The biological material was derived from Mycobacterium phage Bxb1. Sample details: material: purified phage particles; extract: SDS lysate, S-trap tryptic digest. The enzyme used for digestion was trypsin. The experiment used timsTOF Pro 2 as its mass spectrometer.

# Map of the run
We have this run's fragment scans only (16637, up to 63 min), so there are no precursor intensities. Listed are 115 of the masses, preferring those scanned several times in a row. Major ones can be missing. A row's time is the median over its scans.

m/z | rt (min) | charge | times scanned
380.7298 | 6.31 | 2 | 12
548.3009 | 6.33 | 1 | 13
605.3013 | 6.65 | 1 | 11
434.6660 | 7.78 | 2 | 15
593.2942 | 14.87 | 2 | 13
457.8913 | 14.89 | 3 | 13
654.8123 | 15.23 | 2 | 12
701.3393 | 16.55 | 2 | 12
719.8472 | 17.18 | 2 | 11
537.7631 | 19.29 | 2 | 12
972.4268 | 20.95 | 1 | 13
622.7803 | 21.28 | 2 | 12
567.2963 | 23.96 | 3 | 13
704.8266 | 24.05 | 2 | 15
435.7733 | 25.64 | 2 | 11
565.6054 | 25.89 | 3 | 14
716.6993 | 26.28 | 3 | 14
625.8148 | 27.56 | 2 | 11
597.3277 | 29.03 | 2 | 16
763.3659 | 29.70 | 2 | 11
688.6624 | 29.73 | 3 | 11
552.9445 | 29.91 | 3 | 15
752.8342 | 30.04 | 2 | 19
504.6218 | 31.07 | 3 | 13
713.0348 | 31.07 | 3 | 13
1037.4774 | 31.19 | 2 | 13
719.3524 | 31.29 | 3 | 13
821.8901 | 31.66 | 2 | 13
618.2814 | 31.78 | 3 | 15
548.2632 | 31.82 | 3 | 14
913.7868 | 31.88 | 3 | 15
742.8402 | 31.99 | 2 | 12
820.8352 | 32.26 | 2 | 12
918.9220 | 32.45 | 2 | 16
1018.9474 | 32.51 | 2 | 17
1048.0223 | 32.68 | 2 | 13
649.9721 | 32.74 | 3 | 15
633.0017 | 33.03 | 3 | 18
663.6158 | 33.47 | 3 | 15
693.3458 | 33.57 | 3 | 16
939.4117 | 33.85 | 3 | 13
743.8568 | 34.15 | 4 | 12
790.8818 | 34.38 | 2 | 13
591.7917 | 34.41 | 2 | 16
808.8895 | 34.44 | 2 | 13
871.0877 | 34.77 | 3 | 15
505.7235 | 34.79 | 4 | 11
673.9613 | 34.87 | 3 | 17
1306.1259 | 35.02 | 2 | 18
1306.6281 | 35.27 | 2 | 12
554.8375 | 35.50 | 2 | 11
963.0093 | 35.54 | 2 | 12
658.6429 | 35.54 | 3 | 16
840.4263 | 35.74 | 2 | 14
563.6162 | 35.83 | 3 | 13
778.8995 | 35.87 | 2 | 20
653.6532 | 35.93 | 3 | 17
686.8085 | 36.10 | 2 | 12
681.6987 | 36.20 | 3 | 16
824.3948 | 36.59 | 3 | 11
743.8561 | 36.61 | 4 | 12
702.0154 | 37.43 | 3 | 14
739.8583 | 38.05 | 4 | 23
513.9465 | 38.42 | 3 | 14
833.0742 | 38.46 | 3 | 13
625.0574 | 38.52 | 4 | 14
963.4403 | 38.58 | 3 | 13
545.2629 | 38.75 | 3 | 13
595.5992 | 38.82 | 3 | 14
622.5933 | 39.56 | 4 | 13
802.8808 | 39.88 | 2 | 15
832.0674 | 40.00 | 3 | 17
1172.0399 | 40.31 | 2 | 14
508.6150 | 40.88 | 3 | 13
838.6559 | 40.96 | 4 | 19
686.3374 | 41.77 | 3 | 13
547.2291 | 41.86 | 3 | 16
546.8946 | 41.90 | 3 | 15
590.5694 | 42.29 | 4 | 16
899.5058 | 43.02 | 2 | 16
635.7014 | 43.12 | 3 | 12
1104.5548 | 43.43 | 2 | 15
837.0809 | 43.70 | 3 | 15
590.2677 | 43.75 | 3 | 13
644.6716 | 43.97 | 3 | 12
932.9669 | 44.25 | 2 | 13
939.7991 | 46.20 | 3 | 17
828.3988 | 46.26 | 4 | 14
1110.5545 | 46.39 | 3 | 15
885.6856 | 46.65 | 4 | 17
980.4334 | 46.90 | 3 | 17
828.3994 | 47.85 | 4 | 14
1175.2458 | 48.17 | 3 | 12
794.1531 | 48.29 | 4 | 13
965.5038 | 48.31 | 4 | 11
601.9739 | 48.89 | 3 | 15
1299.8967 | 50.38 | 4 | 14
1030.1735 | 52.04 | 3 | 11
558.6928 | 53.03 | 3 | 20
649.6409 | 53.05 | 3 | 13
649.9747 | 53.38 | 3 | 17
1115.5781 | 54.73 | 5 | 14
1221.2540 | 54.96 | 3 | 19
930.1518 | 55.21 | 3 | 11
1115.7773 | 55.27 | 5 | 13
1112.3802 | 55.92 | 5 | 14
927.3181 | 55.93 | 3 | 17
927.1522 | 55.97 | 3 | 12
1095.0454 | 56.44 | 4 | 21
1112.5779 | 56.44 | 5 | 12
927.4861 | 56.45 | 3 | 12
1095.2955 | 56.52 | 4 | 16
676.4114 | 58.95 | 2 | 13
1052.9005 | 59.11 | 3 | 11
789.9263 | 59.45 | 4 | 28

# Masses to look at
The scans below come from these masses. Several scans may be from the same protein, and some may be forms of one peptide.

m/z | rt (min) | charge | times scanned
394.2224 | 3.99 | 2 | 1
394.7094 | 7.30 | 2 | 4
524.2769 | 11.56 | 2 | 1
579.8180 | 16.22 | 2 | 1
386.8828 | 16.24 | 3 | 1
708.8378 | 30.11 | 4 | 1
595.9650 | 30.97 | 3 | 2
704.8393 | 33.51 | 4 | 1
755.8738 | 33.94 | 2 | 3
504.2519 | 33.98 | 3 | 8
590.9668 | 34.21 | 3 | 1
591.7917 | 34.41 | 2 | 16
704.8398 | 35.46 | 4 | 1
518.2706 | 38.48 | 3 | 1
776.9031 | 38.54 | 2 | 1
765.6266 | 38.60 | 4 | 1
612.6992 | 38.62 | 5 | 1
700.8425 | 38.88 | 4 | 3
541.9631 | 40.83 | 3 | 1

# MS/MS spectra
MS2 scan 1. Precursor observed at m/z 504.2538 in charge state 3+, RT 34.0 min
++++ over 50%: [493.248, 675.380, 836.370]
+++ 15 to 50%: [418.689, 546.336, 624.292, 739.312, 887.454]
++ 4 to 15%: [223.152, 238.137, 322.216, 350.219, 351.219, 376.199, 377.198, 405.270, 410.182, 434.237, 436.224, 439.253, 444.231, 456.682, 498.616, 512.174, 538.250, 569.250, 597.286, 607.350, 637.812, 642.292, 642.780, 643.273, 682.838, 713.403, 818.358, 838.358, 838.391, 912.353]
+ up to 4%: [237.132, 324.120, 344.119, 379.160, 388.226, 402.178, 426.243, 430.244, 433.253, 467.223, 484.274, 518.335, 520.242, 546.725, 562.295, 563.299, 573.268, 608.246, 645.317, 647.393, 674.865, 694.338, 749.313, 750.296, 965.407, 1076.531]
ID: VHIPVEPDMGNFR (prob. 0.99)
Protein: Tapemeasure protein (22, Q9B099)
Peaks accounted for:
436.224,y3
493.248,y4
624.292,y5
739.312,y6
836.370,y7
418.689,y7 2+
965.407,y8
637.812,y11 2+
237.132,b2
350.219,b3
546.336,b5
675.380,b6
887.454,b8
444.231,b8 2+
818.358,y7-H2O
410.182,y7-NH3 2+
322.216,a3
439.253,int(IPVE)
538.250,int(PVEPD)

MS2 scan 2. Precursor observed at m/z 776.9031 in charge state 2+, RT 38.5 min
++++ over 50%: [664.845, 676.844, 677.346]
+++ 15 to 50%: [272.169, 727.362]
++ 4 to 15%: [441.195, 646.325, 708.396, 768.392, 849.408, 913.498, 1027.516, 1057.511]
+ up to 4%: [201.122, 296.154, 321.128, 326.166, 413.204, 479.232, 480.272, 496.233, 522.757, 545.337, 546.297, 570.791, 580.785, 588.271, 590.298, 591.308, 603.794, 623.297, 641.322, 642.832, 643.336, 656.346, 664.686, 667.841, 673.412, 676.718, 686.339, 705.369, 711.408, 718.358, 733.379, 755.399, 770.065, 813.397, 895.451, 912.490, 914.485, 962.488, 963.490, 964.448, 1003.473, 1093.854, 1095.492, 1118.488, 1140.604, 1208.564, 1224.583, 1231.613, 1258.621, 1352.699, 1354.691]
ID: VTPDLDGFYRELK (prob. 0.99)
Protein: Tapemeasure protein (22, Q9B099)
Peaks accounted for:
545.337,y4
708.396,y5
912.490,y7
1027.516,y8
1140.604,y9
1352.699,y11
676.844,y11 2+
727.362,y12 2+
201.122,b2
413.204,b4
641.322,b6
895.451,y7-NH3
667.841,y11-H2O 2+
718.358,y12-H2O 2+
623.297,b6-H2O
768.392,precursor-NH3 2+
441.195,int(PDLD)
677.346,y11 2+ isotope

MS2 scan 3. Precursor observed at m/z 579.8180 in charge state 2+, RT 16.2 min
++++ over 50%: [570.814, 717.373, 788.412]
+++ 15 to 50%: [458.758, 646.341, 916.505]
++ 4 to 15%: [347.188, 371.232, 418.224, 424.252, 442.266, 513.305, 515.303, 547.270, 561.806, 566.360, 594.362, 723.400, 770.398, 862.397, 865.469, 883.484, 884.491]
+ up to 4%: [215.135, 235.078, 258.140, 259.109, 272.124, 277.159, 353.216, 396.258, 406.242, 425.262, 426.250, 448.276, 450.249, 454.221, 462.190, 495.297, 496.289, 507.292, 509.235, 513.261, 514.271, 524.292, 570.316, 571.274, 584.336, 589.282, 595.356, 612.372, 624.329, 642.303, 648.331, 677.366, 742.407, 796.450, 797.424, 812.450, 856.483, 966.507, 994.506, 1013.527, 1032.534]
ID: ELKAAVEAAEK (prob. 0.99)
Protein: Tapemeasure protein (22, Q9B099)
Peaks accounted for:
347.188,y3
418.224,y4
547.270,y5
646.341,y6
717.373,y7
788.412,y8
916.505,y9
458.758,y9 2+
515.303,y10 2+
371.232,b3
442.266,b4
513.305,b5
612.372,b6
812.450,b8
883.484,b9
258.140,y2-H2O
770.398,y8-H2O
450.249,y9-NH3 2+
353.216,b3-H2O
424.252,b4-H2O
495.297,b5-H2O
594.362,b6-H2O
723.400,b7-H2O
865.469,b9-H2O
994.506,b10-H2O
215.135,a2
570.814,precursor-H2O 2+
272.124,int(EAA)
884.491,b9 isotope

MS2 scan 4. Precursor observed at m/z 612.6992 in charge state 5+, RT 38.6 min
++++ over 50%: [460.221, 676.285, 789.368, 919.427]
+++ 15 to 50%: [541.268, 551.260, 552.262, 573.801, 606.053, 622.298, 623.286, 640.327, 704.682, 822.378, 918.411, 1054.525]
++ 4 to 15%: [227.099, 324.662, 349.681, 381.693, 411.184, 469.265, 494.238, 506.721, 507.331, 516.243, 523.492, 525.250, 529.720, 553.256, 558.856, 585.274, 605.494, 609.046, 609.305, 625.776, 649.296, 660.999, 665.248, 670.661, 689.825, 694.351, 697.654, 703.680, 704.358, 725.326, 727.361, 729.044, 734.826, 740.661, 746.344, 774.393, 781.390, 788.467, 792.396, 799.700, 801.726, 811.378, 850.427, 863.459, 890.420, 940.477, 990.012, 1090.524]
ID: MKVHIPVEPDMGNFRQEVAASTAGMSTR (prob. 0.60)
Protein: Tapemeasure protein (22, Q9B099), if the peptide is right
Peaks accounted for:
494.238,y4
551.260,y5
622.298,y6
573.801,b10 2+
940.477,b16 2+
1054.525,b18 2+

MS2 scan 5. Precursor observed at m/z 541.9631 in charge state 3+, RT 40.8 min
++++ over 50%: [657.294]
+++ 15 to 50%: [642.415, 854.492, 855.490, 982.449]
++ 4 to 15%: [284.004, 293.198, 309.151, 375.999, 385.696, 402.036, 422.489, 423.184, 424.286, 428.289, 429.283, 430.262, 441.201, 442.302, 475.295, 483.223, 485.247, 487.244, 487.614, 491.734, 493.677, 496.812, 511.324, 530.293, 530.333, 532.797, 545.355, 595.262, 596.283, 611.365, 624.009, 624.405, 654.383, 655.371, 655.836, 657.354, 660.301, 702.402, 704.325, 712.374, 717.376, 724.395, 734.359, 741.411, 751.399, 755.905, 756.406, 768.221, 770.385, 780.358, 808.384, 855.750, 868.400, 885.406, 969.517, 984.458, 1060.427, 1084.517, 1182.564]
ID: LSIKVTPDLDGFYR (prob. 0.99)
Protein: Tapemeasure protein (22, Q9B099)
Peaks accounted for:
485.247,y3
657.294,y5
770.385,y6
385.696,y6 2+
885.406,y7
982.449,y8
491.734,y8 2+
1182.564,y10
655.836,y11 2+
712.374,y12 2+
755.905,y13 2+
442.302,b4
642.415,b6
854.492,b8
868.400,y7-NH3
483.223,y8-NH3 2+
424.286,b4-H2O
624.405,b6-H2O
475.295,b9-H2O 2+
532.797,b10-H2O 2+
756.406,y13 2+ isotope

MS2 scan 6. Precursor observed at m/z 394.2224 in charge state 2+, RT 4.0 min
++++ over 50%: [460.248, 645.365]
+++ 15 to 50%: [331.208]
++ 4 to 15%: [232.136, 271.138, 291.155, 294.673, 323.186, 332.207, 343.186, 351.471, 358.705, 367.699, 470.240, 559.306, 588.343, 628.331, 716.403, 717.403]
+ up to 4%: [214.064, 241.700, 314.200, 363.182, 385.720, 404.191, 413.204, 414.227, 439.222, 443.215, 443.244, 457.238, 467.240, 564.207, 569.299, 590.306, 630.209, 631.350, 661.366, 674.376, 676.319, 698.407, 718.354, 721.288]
ID: AAGKEVGR (prob. 0.99)
Protein: Tapemeasure protein (22, Q9B099)
Peaks accounted for:
232.136,y2
331.208,y3
460.248,y4
588.343,y5
294.673,y5 2+
645.365,y6
323.186,y6 2+
716.403,y7
358.705,y7 2+
457.238,b5
628.331,y6-NH3
439.222,b5-H2O

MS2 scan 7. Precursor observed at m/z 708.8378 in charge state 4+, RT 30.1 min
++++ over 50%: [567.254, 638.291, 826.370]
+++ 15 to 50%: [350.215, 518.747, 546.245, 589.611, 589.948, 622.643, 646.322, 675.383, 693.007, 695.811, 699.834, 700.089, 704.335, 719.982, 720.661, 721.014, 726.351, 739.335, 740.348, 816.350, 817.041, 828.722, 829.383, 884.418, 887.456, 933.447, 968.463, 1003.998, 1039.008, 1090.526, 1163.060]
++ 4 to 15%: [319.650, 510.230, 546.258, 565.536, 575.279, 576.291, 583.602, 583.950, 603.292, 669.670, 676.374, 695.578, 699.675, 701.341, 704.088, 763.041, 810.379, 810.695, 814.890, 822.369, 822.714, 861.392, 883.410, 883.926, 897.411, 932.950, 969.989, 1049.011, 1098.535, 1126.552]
Relative to scan 1, the neutral mass is about 1321.58 Da heavier. Recurring here: scan 1's b3, b6 and b8.
ID: VHIPVEPDM[Oxidation]GNFRQEVAASTAGM[Oxidation]STR (prob. 0.99)
Protein: Tapemeasure protein (22, Q9B099)
Peaks accounted for:
510.230,y4
567.254,y5
638.291,y6
319.650,y6 2+
739.335,y7
826.370,y8
897.411,y9
968.463,y10
719.982,y20 3+
350.215,b3
675.383,b6
887.456,b8
546.258,b10 2+
603.292,b11 2+
883.410,b15 2+
932.950,b16 2+
1003.998,b18 2+
669.670,b18 3+
810.379,b14-NH3 2+
1039.008,b19-NH3 2+
704.335,precursor-H2O 4+
933.447,b16 2+ isotope

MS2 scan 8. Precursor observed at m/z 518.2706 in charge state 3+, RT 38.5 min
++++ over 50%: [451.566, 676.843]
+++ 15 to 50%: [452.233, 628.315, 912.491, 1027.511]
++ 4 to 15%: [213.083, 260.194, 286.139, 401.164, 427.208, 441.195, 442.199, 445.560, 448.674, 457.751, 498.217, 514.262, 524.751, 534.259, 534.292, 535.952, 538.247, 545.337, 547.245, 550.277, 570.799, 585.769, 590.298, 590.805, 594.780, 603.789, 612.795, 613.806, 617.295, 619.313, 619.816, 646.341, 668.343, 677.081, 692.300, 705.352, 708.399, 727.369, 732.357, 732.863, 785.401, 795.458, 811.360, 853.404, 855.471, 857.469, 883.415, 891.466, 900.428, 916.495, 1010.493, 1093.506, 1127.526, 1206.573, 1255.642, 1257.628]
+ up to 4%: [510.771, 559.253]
The same neutral mass as scan 2, in a different charge state and at about the same time. Shared peaks include that scan's y4, y5, y7, y8, y11 2+ and y12 2+.
ID: VTPDLDGFYRELK (prob. 0.99)
Protein: Tapemeasure protein (22, Q9B099)
Peaks accounted for:
260.194,y2
545.337,y4
708.399,y5
855.471,y6
912.491,y7
1027.511,y8
514.262,y8 2+
570.799,y9 2+
1255.642,y10
628.315,y10 2+
676.843,y11 2+
451.566,y11 3+
727.369,y12 2+
1010.493,y8-NH3
619.313,y10-H2O 2+
286.139,int(LDG)
401.164,int(DLDG)
441.195,int(PDLD)
498.217,int(PDLDG)
619.816,y10-H2O 2+ isotope

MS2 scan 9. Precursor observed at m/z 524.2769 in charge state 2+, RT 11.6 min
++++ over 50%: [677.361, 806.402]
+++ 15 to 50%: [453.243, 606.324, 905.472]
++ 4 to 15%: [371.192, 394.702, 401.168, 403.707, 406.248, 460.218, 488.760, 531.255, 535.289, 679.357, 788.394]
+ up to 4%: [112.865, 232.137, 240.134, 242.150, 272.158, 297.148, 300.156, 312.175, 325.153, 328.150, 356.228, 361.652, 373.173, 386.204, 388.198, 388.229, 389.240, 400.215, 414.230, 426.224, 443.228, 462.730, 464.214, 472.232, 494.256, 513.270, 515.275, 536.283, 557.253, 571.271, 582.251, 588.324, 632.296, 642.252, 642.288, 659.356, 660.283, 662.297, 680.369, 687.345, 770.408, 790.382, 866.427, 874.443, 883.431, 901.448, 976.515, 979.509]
ID: AAVEAAEKMK (prob. 0.99)
Protein: Tapemeasure protein (22, Q9B099)
Peaks accounted for:
406.248,y3
535.289,y4
606.324,y5
677.361,y6
806.402,y7
403.707,y7 2+
905.472,y8
453.243,y8 2+
976.515,y9
488.760,y9 2+
242.150,b3
371.192,b4
513.270,b6
770.408,b8
901.448,b9
588.324,y5-H2O
659.356,y6-H2O
788.394,y7-H2O
394.702,y7-H2O 2+
883.431,b9-H2O
515.275,precursor-H2O 2+
300.156,int(AVE)
401.168,int(EAAE)

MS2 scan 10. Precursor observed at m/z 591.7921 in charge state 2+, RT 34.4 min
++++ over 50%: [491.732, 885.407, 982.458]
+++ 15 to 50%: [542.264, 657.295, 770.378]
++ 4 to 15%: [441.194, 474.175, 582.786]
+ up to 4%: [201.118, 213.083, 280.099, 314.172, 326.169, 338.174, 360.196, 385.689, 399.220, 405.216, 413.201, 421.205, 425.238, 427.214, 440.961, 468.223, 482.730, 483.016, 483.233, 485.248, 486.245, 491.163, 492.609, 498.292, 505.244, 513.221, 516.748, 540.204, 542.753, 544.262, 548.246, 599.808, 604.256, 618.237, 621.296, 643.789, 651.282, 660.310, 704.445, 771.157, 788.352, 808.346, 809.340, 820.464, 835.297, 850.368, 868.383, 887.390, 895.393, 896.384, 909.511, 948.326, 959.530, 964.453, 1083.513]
Compared with scan 8, this peptide measures about 370.22 Da lighter. Moved by the same mass, divided by the ion's charge: scan 8's y6 to 485.248 (y3 here), y7 to 542.264 (y4 here), y8 to 657.295 (y5 here), y9 2+ to 385.689 (y6 2+ here), y10 to 885.407 (y7 here).
ID: VTPDLDGFYR (prob. 0.99)
Protein: Tapemeasure protein (22, Q9B099)
Peaks accounted for:
485.248,y3
542.264,y4
657.295,y5
770.378,y6
385.689,y6 2+
885.407,y7
982.458,y8
491.732,y8 2+
1083.513,y9
413.201,b4
468.223,y3-NH3
868.383,y7-NH3
964.453,y8-H2O
482.730,y8-H2O 2+
582.786,precursor-H2O 2+
213.083,int(PD)
326.169,int(PDL)
427.214,int(TPDL)
441.194,int(PDLD)
483.233,y8-H2O 2+ isotope

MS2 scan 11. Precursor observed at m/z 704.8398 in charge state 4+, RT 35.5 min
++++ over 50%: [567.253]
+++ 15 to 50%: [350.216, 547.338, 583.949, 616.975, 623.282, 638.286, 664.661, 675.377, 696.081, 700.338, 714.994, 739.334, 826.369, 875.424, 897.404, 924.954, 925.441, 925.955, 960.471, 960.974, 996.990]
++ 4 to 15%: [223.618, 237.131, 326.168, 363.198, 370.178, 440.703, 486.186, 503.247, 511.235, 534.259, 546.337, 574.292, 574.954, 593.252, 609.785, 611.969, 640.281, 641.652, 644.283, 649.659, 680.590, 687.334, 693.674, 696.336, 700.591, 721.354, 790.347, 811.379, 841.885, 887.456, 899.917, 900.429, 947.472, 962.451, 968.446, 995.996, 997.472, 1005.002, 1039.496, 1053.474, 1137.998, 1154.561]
Relative to scan 7, this peptide measures about 15.99 Da lighter. The peaks in common include that scan's b6, b8, y5, y6, y7, y8, y9 and y10. Moved by the same mass, divided by the ion's charge: that scan's b15 2+ to 875.424, b16 2+ to 924.954, b18 2+ to 995.996.
ID: VHIPVEPDMGNFRQEVAASTAGM[Oxidation]STR (prob. 0.99)
Protein: Tapemeasure protein (22, Q9B099)
Peaks accounted for:
363.198,y3
567.253,y5
638.286,y6
739.334,y7
370.178,y7 2+
826.369,y8
897.404,y9
968.446,y10
534.259,y11 2+
899.917,y17 2+
237.131,b2
350.216,b3
546.337,b5
675.377,b6
887.456,b8
875.424,b15 2+
583.949,b15 3+
924.954,b16 2+
616.975,b16 3+
960.471,b17 2+
995.996,b18 2+
1039.496,b19 2+
574.292,y6-CH4SO
700.338,precursor-H2O 4+
700.591,precursor-NH3 4+
326.168,int(PVE)
960.974,b17 2+ isotope

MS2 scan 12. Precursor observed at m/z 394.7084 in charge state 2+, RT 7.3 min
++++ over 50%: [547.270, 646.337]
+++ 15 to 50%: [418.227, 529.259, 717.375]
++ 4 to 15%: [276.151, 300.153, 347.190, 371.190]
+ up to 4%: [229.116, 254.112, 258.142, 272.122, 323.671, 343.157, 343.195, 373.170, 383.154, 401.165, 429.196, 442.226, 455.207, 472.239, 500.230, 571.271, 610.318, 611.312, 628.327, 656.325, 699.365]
Against scan 9, the neutral mass is about 259.14 Da lighter. The peaks in common include that scan's b4. Shifted by that mass: that scan's y4 to 276.151 (y2 here), y5 to 347.190 (y3 here), y6 to 418.227 (y4 here), y7 to 547.270 (y5 here), y8 to 646.337 (y6 here).
ID: AAVEAAEK (prob. 0.99)
Protein: Tapemeasure protein (22, Q9B099)
Peaks accounted for:
276.151,y2
347.190,y3
418.227,y4
547.270,y5
646.337,y6
323.671,y6 2+
717.375,y7
371.190,b4
442.226,b5
258.142,y2-H2O
529.259,y5-H2O
628.327,y6-H2O
699.365,y7-H2O
343.195,a4
229.116,int(VE)
254.112,int(EAA-H2O)
272.122,int(EAA)
300.153,int(AVE)
401.165,int(EAAE)

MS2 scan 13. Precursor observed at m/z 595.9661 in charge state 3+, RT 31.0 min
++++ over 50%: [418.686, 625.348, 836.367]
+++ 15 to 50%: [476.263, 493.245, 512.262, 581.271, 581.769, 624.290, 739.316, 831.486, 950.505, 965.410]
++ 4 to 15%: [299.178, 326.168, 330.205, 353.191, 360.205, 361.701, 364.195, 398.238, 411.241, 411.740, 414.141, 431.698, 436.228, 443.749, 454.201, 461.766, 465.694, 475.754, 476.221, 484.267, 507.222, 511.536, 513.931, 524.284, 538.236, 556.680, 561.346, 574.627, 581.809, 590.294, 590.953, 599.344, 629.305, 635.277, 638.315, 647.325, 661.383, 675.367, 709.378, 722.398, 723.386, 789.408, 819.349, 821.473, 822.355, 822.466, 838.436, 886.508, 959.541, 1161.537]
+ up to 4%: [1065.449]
Against scan 1, this peptide measures about 275.14 Da heavier. Recurring here: that scan's y3, y4, y5, y6, y7, y7 2+ and y8. Shifted by that mass, divided by the ion's charge: scan 1's b2 to 512.262 (b4 here), b3 to 625.348 (b5 here), b5 to 821.473 (b7 here), b6 to 950.505 (b8 here), b8 2+ to 581.809 (b10 2+ here).
ID: M[Oxidation]KVHIPVEPDMGNFR (prob. 0.95)
Protein: Tapemeasure protein (22, Q9B099)
Peaks accounted for:
436.228,y3
493.245,y4
624.290,y5
739.316,y6
836.367,y7
418.686,y7 2+
965.410,y8
1161.537,y10
581.271,y10 2+
512.262,b4
625.348,b5
722.398,b6
361.701,b6 2+
821.473,b7
411.241,b7 2+
950.505,b8
475.754,b8 2+
524.284,b9 2+
581.809,b10 2+
647.325,b11 2+
476.221,y4-NH3
819.349,y7-NH3
629.305,y11-NH3 2+
561.346,b5-CH4SO
353.191,b6-NH3 2+
886.508,b8-CH4SO
638.315,b11-H2O 2+
484.267,a4
574.627,precursor-CH4SO 3+
590.294,precursor-NH3 3+
326.168,int(PVE)

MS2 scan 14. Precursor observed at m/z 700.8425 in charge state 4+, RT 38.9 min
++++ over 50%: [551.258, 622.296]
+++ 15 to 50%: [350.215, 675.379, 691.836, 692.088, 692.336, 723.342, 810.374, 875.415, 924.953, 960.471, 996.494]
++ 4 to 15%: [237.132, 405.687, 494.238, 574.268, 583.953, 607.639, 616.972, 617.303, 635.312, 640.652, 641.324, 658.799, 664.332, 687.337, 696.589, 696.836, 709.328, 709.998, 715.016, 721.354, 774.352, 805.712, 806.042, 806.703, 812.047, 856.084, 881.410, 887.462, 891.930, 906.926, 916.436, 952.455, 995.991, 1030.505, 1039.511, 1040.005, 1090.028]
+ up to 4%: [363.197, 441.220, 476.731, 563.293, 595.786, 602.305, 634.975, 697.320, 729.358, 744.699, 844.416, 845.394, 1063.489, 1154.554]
Against scan 11, the neutral mass is about 15.99 Da lighter. The peaks in common include that scan's b15 2+, b15 3+, b16 2+, b16 3+, b17 2+, b18 2+, b19 2+ and y3. Shifted by that mass: that scan's y5 to 551.258, y6 to 622.296, y7 to 723.342, y8 to 810.374, y9 to 881.410.
ID: VHIPVEPDMGNFRQEVAASTAGMSTR (prob. 0.99)
Protein: Tapemeasure protein (22, Q9B099)
Peaks accounted for:
363.197,y3
494.238,y4
551.258,y5
622.296,y6
723.342,y7
810.374,y8
405.687,y8 2+
881.410,y9
952.455,y10
476.731,y10 2+
891.930,y17 2+
1063.489,y20 2+
709.328,y20 3+
237.132,b2
350.215,b3
675.379,b6
887.462,b8
875.415,b15 2+
583.953,b15 3+
924.953,b16 2+
616.972,b16 3+
960.471,b17 2+
640.652,b17 3+
995.991,b18 2+
664.332,b18 3+
1039.511,b19 2+
1090.028,b20 2+
916.436,b16-NH3 2+
1030.505,b19-H2O 2+
696.589,precursor-NH3 4+
617.303,b16 3+ isotope
696.836,precursor-NH3 4+ isotope
996.494,b18 2+ isotope
1040.005,b19 2+ isotope

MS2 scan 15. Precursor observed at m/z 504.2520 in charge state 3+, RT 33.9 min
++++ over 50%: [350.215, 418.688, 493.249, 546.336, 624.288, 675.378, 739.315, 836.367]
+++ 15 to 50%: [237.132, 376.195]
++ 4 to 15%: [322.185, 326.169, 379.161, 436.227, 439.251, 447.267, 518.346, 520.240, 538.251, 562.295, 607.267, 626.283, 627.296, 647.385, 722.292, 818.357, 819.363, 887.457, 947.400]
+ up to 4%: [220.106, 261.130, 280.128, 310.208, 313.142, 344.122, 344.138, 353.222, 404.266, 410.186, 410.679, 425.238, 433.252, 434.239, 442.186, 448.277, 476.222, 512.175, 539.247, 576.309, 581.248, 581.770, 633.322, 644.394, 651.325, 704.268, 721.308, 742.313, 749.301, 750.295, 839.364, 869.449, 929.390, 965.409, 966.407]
Same precursor as scan 1 and at about the same time. Shared peaks include scan 1's b8, y3, y4, y5, y6, y7, y7 2+ and y8.
ID: VHIPVEPDMGNFR (prob. 0.99)
Protein: Tapemeasure protein (22, Q9B099)
Peaks accounted for:
322.185,y2
436.227,y3
493.249,y4
624.288,y5
739.315,y6
836.367,y7
418.688,y7 2+
965.409,y8
237.132,b2
350.215,b3
447.267,b4
546.336,b5
675.378,b6
887.457,b8
476.222,y4-NH3
607.267,y5-NH3
721.308,y6-H2O
722.292,y6-NH3
818.357,y7-H2O
947.400,y8-H2O
869.449,b8-H2O
647.385,a6
310.208,int(IPV)
326.169,int(PVE)
344.122,int(PDM)
439.251,int(IPVE)
538.251,int(PVEPD)
966.407,y8 isotope

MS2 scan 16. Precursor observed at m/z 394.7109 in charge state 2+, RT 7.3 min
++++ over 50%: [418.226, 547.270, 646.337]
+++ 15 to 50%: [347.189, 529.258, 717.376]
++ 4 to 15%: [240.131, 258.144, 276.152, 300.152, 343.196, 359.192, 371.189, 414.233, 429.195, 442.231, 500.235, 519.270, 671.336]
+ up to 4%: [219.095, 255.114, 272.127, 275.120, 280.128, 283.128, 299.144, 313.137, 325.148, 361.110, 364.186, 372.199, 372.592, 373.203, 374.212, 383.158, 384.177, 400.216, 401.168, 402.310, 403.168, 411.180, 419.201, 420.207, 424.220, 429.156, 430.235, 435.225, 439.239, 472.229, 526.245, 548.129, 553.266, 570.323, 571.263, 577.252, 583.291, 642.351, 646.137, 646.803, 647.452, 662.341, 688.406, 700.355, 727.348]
The same precursor as scan 12 and at about the same time. Recurring here: that scan's b4, b5, y2, y3, y4, y5, y6 and y7.
ID: AAVEAAEK (prob. 0.99)
Protein: Tapemeasure protein (22, Q9B099)
Peaks accounted for:
276.152,y2
347.189,y3
418.226,y4
547.270,y5
646.337,y6
717.376,y7
359.192,y7 2+
371.189,b4
442.231,b5
258.144,y2-H2O
400.216,y4-H2O
529.258,y5-H2O
700.355,y7-NH3
424.220,b5-H2O
343.196,a4
414.233,a5
300.152,int(AVE)

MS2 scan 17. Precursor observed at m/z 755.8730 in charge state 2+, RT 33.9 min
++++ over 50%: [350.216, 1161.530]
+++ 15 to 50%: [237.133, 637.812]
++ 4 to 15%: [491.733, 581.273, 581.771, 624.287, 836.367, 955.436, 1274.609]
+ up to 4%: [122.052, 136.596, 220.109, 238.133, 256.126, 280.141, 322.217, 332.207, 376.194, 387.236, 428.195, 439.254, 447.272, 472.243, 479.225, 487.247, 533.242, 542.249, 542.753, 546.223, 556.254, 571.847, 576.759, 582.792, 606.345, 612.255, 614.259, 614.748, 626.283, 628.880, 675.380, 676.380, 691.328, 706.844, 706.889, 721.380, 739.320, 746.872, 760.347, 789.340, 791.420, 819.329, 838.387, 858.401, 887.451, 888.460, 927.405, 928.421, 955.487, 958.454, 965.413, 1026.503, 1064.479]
Same neutral mass as scan 15, in a different charge state and at about the same time. Recurring here: scan 15's b3, b4, b6, b8, y5, y6, y7 and y8.
ID: VHIPVEPDMGNFR (prob. 0.99)
Protein: Tapemeasure protein (22, Q9B099)
Peaks accounted for:
624.287,y5
739.320,y6
836.367,y7
965.413,y8
1064.479,y9
1161.530,y10
581.273,y10 2+
1274.609,y11
637.812,y11 2+
237.133,b2
350.216,b3
447.272,b4
675.380,b6
887.451,b8
332.207,b3-H2O
746.872,precursor-H2O 2+
439.254,int(IPVE)
581.771,y10 2+ isotope

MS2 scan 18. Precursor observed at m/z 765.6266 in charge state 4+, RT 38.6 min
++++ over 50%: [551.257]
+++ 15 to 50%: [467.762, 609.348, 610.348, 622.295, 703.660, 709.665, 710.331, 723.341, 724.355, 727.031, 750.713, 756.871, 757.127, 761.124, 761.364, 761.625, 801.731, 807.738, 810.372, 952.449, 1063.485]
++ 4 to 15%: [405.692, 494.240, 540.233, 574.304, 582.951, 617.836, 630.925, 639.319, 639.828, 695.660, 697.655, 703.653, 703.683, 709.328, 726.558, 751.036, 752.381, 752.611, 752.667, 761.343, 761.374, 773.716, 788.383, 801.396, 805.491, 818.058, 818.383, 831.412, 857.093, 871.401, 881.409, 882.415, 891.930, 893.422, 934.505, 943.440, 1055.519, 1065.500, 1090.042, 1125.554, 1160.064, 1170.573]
Relative to scan 14, the neutral mass is about 259.14 Da heavier. Shared peaks include that scan's y7, y8, y8 2+, y9, y10, y17 2+, y20 2+ and y20 3+. Moved by the same mass, divided by the ion's charge: that scan's b3 to 609.348 (b5 here), b6 to 934.505 (b8 here), b17 2+ to 1090.042 (b19 2+ here), b17 3+ to 727.031 (b19 3+ here), b18 2+ to 1125.554 (b20 2+ here).
ID: MKVHIPVEPDMGNFRQEVAASTAGMSTR (prob. 0.90)
Protein: Tapemeasure protein (22, Q9B099)
Peaks accounted for:
494.240,y4
551.257,y5
622.295,y6
723.341,y7
810.372,y8
405.692,y8 2+
881.409,y9
952.449,y10
891.930,y17 2+
1063.485,y20 2+
709.328,y20 3+
609.348,b5
934.505,b8
467.762,b8 2+
639.319,b11 2+
1090.042,b19 2+
727.031,b19 3+
1125.554,b20 2+
750.713,b20 3+
724.355,y14-NH3 2+
1160.064,b21-H2O 2+
761.124,precursor-H2O 4+
761.374,precursor-NH3 4+
761.625,precursor-NH3 4+ isotope

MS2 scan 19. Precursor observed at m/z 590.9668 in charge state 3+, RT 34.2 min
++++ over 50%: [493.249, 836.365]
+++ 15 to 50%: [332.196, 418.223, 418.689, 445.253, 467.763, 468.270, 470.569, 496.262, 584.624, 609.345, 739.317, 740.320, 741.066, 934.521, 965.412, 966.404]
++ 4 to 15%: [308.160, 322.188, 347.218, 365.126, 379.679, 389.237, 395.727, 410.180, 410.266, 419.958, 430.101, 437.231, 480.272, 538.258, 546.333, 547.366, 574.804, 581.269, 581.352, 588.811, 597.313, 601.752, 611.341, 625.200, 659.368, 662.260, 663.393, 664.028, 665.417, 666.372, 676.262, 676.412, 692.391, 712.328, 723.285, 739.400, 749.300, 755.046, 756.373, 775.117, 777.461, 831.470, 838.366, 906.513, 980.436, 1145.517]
ID: MKVHIPVEPDMGNFR isolated at M+1 (prob. 0.99)
Protein: Tapemeasure protein (22, Q9B099)
Peaks accounted for:
322.188,y2
493.249,y4
739.317,y6
836.365,y7
418.689,y7 2+
965.412,y8
581.269,y10 2+
496.262,b4
609.345,b5
934.521,b8
467.763,b8 2+
410.180,y7-NH3 2+
468.270,a4
584.624,precursor-H2O 3+
662.260,int(PDMGNF)
740.320,y6 isotope

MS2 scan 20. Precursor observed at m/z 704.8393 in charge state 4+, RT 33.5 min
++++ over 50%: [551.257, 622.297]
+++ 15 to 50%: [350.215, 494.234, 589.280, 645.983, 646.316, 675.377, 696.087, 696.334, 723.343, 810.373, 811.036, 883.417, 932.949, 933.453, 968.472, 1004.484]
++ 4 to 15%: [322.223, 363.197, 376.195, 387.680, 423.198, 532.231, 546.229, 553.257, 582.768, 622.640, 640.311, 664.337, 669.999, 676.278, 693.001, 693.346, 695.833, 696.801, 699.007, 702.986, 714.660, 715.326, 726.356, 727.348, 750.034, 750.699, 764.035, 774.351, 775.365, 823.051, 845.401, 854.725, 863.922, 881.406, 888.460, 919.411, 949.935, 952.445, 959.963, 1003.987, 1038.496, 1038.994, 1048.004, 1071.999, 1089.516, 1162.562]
The same precursor as scan 11, but 2 min earlier. A modification may sit on another residue here, which would move the fragments between the two sites. Shared peaks include scan 11's b3, b6 and y3.
ID: VHIPVEPDM[Oxidation]GNFRQEVAASTAGMSTR (prob. 0.90)
Protein: Tapemeasure protein (22, Q9B099)
Peaks accounted for:
363.197,y3
494.234,y4
551.257,y5
622.297,y6
723.343,y7
810.373,y8
881.406,y9
952.445,y10
714.660,y20 3+
823.051,y23 3+
350.215,b3
675.377,b6
883.417,b15 2+
589.280,b15 3+
932.949,b16 2+
968.472,b17 2+
645.983,b17 3+
1003.987,b18 2+
1162.562,y12-H2O
959.963,b17-NH3 2+
1038.496,b19-H2O 2+
1038.994,b19-NH3 2+
1089.516,b20-NH3 2+
322.223,a3
646.316,b17 3+ isotope
933.453,b16 2+ isotope
1004.484,b18 2+ isotope

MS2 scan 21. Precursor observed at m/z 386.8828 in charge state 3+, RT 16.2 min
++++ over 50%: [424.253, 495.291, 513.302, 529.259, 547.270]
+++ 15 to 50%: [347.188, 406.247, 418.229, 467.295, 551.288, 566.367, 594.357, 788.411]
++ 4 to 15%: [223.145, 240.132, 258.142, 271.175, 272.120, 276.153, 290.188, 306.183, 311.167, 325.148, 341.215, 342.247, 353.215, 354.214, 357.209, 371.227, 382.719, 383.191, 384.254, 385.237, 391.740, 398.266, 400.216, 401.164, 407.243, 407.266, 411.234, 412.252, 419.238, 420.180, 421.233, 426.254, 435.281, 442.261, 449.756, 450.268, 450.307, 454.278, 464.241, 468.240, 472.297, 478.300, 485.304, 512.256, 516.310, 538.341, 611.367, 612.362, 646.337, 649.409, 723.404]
The same neutral mass as scan 3, at another charge and at about the same time. Shared peaks include scan 3's b4, b5, b6, y3, y4, y5, y6 and y8.
ID: ELKAAVEAAEK (prob. 0.99)
Protein: Tapemeasure protein (22, Q9B099)
Peaks accounted for:
276.153,y2
347.188,y3
418.229,y4
547.270,y5
646.337,y6
788.411,y8
371.227,b3
442.261,b4
513.302,b5
612.362,b6
258.142,y2-H2O
400.216,y4-H2O
529.259,y5-H2O
449.756,y9-H2O 2+
353.215,b3-H2O
424.253,b4-H2O
495.291,b5-H2O
594.357,b6-H2O
723.404,b7-H2O
485.304,a5
271.175,int(KAA)
272.120,int(EAA)
401.164,int(EAAE)

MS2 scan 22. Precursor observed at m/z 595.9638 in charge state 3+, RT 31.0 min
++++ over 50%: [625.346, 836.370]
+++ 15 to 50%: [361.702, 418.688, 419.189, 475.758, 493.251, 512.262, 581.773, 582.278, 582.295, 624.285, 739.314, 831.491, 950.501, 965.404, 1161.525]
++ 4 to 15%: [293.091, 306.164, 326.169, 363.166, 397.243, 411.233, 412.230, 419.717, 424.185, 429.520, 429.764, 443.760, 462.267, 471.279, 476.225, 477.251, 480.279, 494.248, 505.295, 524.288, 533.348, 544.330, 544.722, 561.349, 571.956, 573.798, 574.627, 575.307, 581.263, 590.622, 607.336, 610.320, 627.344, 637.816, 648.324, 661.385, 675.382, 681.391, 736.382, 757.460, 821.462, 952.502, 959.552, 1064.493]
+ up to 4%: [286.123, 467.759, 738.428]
The same precursor as scan 13 and at about the same time. The peaks in common include that scan's y4, y5, y6, y7, y7 2+, y8, y10 and y10 2+.
ID: M[Oxidation]KVHIPVEPDMGNFR (prob. 0.98)
Protein: Tapemeasure protein (22, Q9B099)
Peaks accounted for:
493.251,y4
624.285,y5
739.314,y6
836.370,y7
418.688,y7 2+
965.404,y8
1064.493,y9
1161.525,y10
581.263,y10 2+
637.816,y11 2+
512.262,b4
625.346,b5
361.702,b6 2+
821.462,b7
411.233,b7 2+
950.501,b8
475.758,b8 2+
524.288,b9 2+
476.225,y4-NH3
494.248,b4-H2O
561.349,b5-CH4SO
607.336,b5-H2O
574.627,precursor-CH4SO 3+
326.169,int(PVE)

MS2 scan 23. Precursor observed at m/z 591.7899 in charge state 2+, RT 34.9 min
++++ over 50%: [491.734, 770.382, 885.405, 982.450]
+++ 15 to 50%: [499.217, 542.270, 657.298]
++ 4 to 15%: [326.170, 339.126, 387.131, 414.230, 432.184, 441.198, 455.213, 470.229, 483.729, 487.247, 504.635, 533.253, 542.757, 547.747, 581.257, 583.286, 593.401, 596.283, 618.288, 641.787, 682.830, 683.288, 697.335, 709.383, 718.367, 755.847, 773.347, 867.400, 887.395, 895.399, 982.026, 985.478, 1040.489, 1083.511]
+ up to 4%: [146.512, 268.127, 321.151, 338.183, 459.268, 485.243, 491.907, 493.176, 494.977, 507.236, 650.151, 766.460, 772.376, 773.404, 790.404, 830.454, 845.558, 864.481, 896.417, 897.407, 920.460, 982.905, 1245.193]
The same precursor as scan 10 and at about the same time. The peaks in common include scan 10's y3, y4, y5, y6, y7, y8, y8 2+ and y9.
ID: VTPDLDGFYR (prob. 0.99)
Protein: Tapemeasure protein (22, Q9B099)
Peaks accounted for:
338.183,y2
485.243,y3
542.270,y4
657.298,y5
770.382,y6
885.405,y7
982.450,y8
491.734,y8 2+
1083.511,y9
321.151,y2-NH3
867.400,y7-H2O
533.253,y9-H2O 2+
583.286,precursor-NH3 2+
326.170,int(PDL)
441.198,int(PDLD)

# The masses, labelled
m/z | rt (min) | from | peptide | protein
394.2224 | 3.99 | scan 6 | AAGKEVGR | Tapemeasure protein (Q9B099)
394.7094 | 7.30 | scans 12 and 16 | AAVEAAEK | Tapemeasure protein (Q9B099)
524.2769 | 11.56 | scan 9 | AAVEAAEKMK | Tapemeasure protein (Q9B099)
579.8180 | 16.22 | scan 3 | ELKAAVEAAEK | Tapemeasure protein (Q9B099)
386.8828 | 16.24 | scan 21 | ELKAAVEAAEK | Tapemeasure protein (Q9B099)
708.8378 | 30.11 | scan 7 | VHIPVEPDM[Oxidation]GNFRQEVAASTAGM[Oxidation]STR | Tapemeasure protein (Q9B099)
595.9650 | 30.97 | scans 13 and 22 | M[Oxidation]KVHIPVEPDMGNFR | Tapemeasure protein (Q9B099)
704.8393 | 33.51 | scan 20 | VHIPVEPDM[Oxidation]GNFRQEVAASTAGMSTR | Tapemeasure protein (Q9B099)
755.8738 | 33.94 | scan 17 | VHIPVEPDMGNFR | Tapemeasure protein (Q9B099)
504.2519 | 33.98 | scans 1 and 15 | VHIPVEPDMGNFR | Tapemeasure protein (Q9B099)
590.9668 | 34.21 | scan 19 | MKVHIPVEPDMGNFR isolated at M+1 | Tapemeasure protein (Q9B099)
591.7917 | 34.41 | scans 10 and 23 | VTPDLDGFYR | Tapemeasure protein (Q9B099)
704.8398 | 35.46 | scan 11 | VHIPVEPDMGNFRQEVAASTAGM[Oxidation]STR | Tapemeasure protein (Q9B099)
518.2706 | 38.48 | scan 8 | VTPDLDGFYRELK | Tapemeasure protein (Q9B099)
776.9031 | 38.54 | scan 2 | VTPDLDGFYRELK | Tapemeasure protein (Q9B099)
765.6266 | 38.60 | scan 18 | MKVHIPVEPDMGNFRQEVAASTAGMSTR | Tapemeasure protein (Q9B099)
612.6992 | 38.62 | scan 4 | MKVHIPVEPDMGNFRQEVAASTAGMSTR (uncertain) | Tapemeasure protein (Q9B099), if the peptide is right
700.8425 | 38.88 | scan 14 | VHIPVEPDMGNFRQEVAASTAGMSTR | Tapemeasure protein (Q9B099)
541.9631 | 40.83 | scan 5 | LSIKVTPDLDGFYR | Tapemeasure protein (Q9B099)

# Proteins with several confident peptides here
- Scans 1, 2, 3, 5, 6, 7, 8, 9, 10, 11, 12, 13, 14, 15, 16, 17, 18, 19, 20, 21, 22 and 23: 11 peptides of Tapemeasure protein (22, Q9B099). These scans cover residues 2-62 of its 823 residues. Scan 4 may belong here too.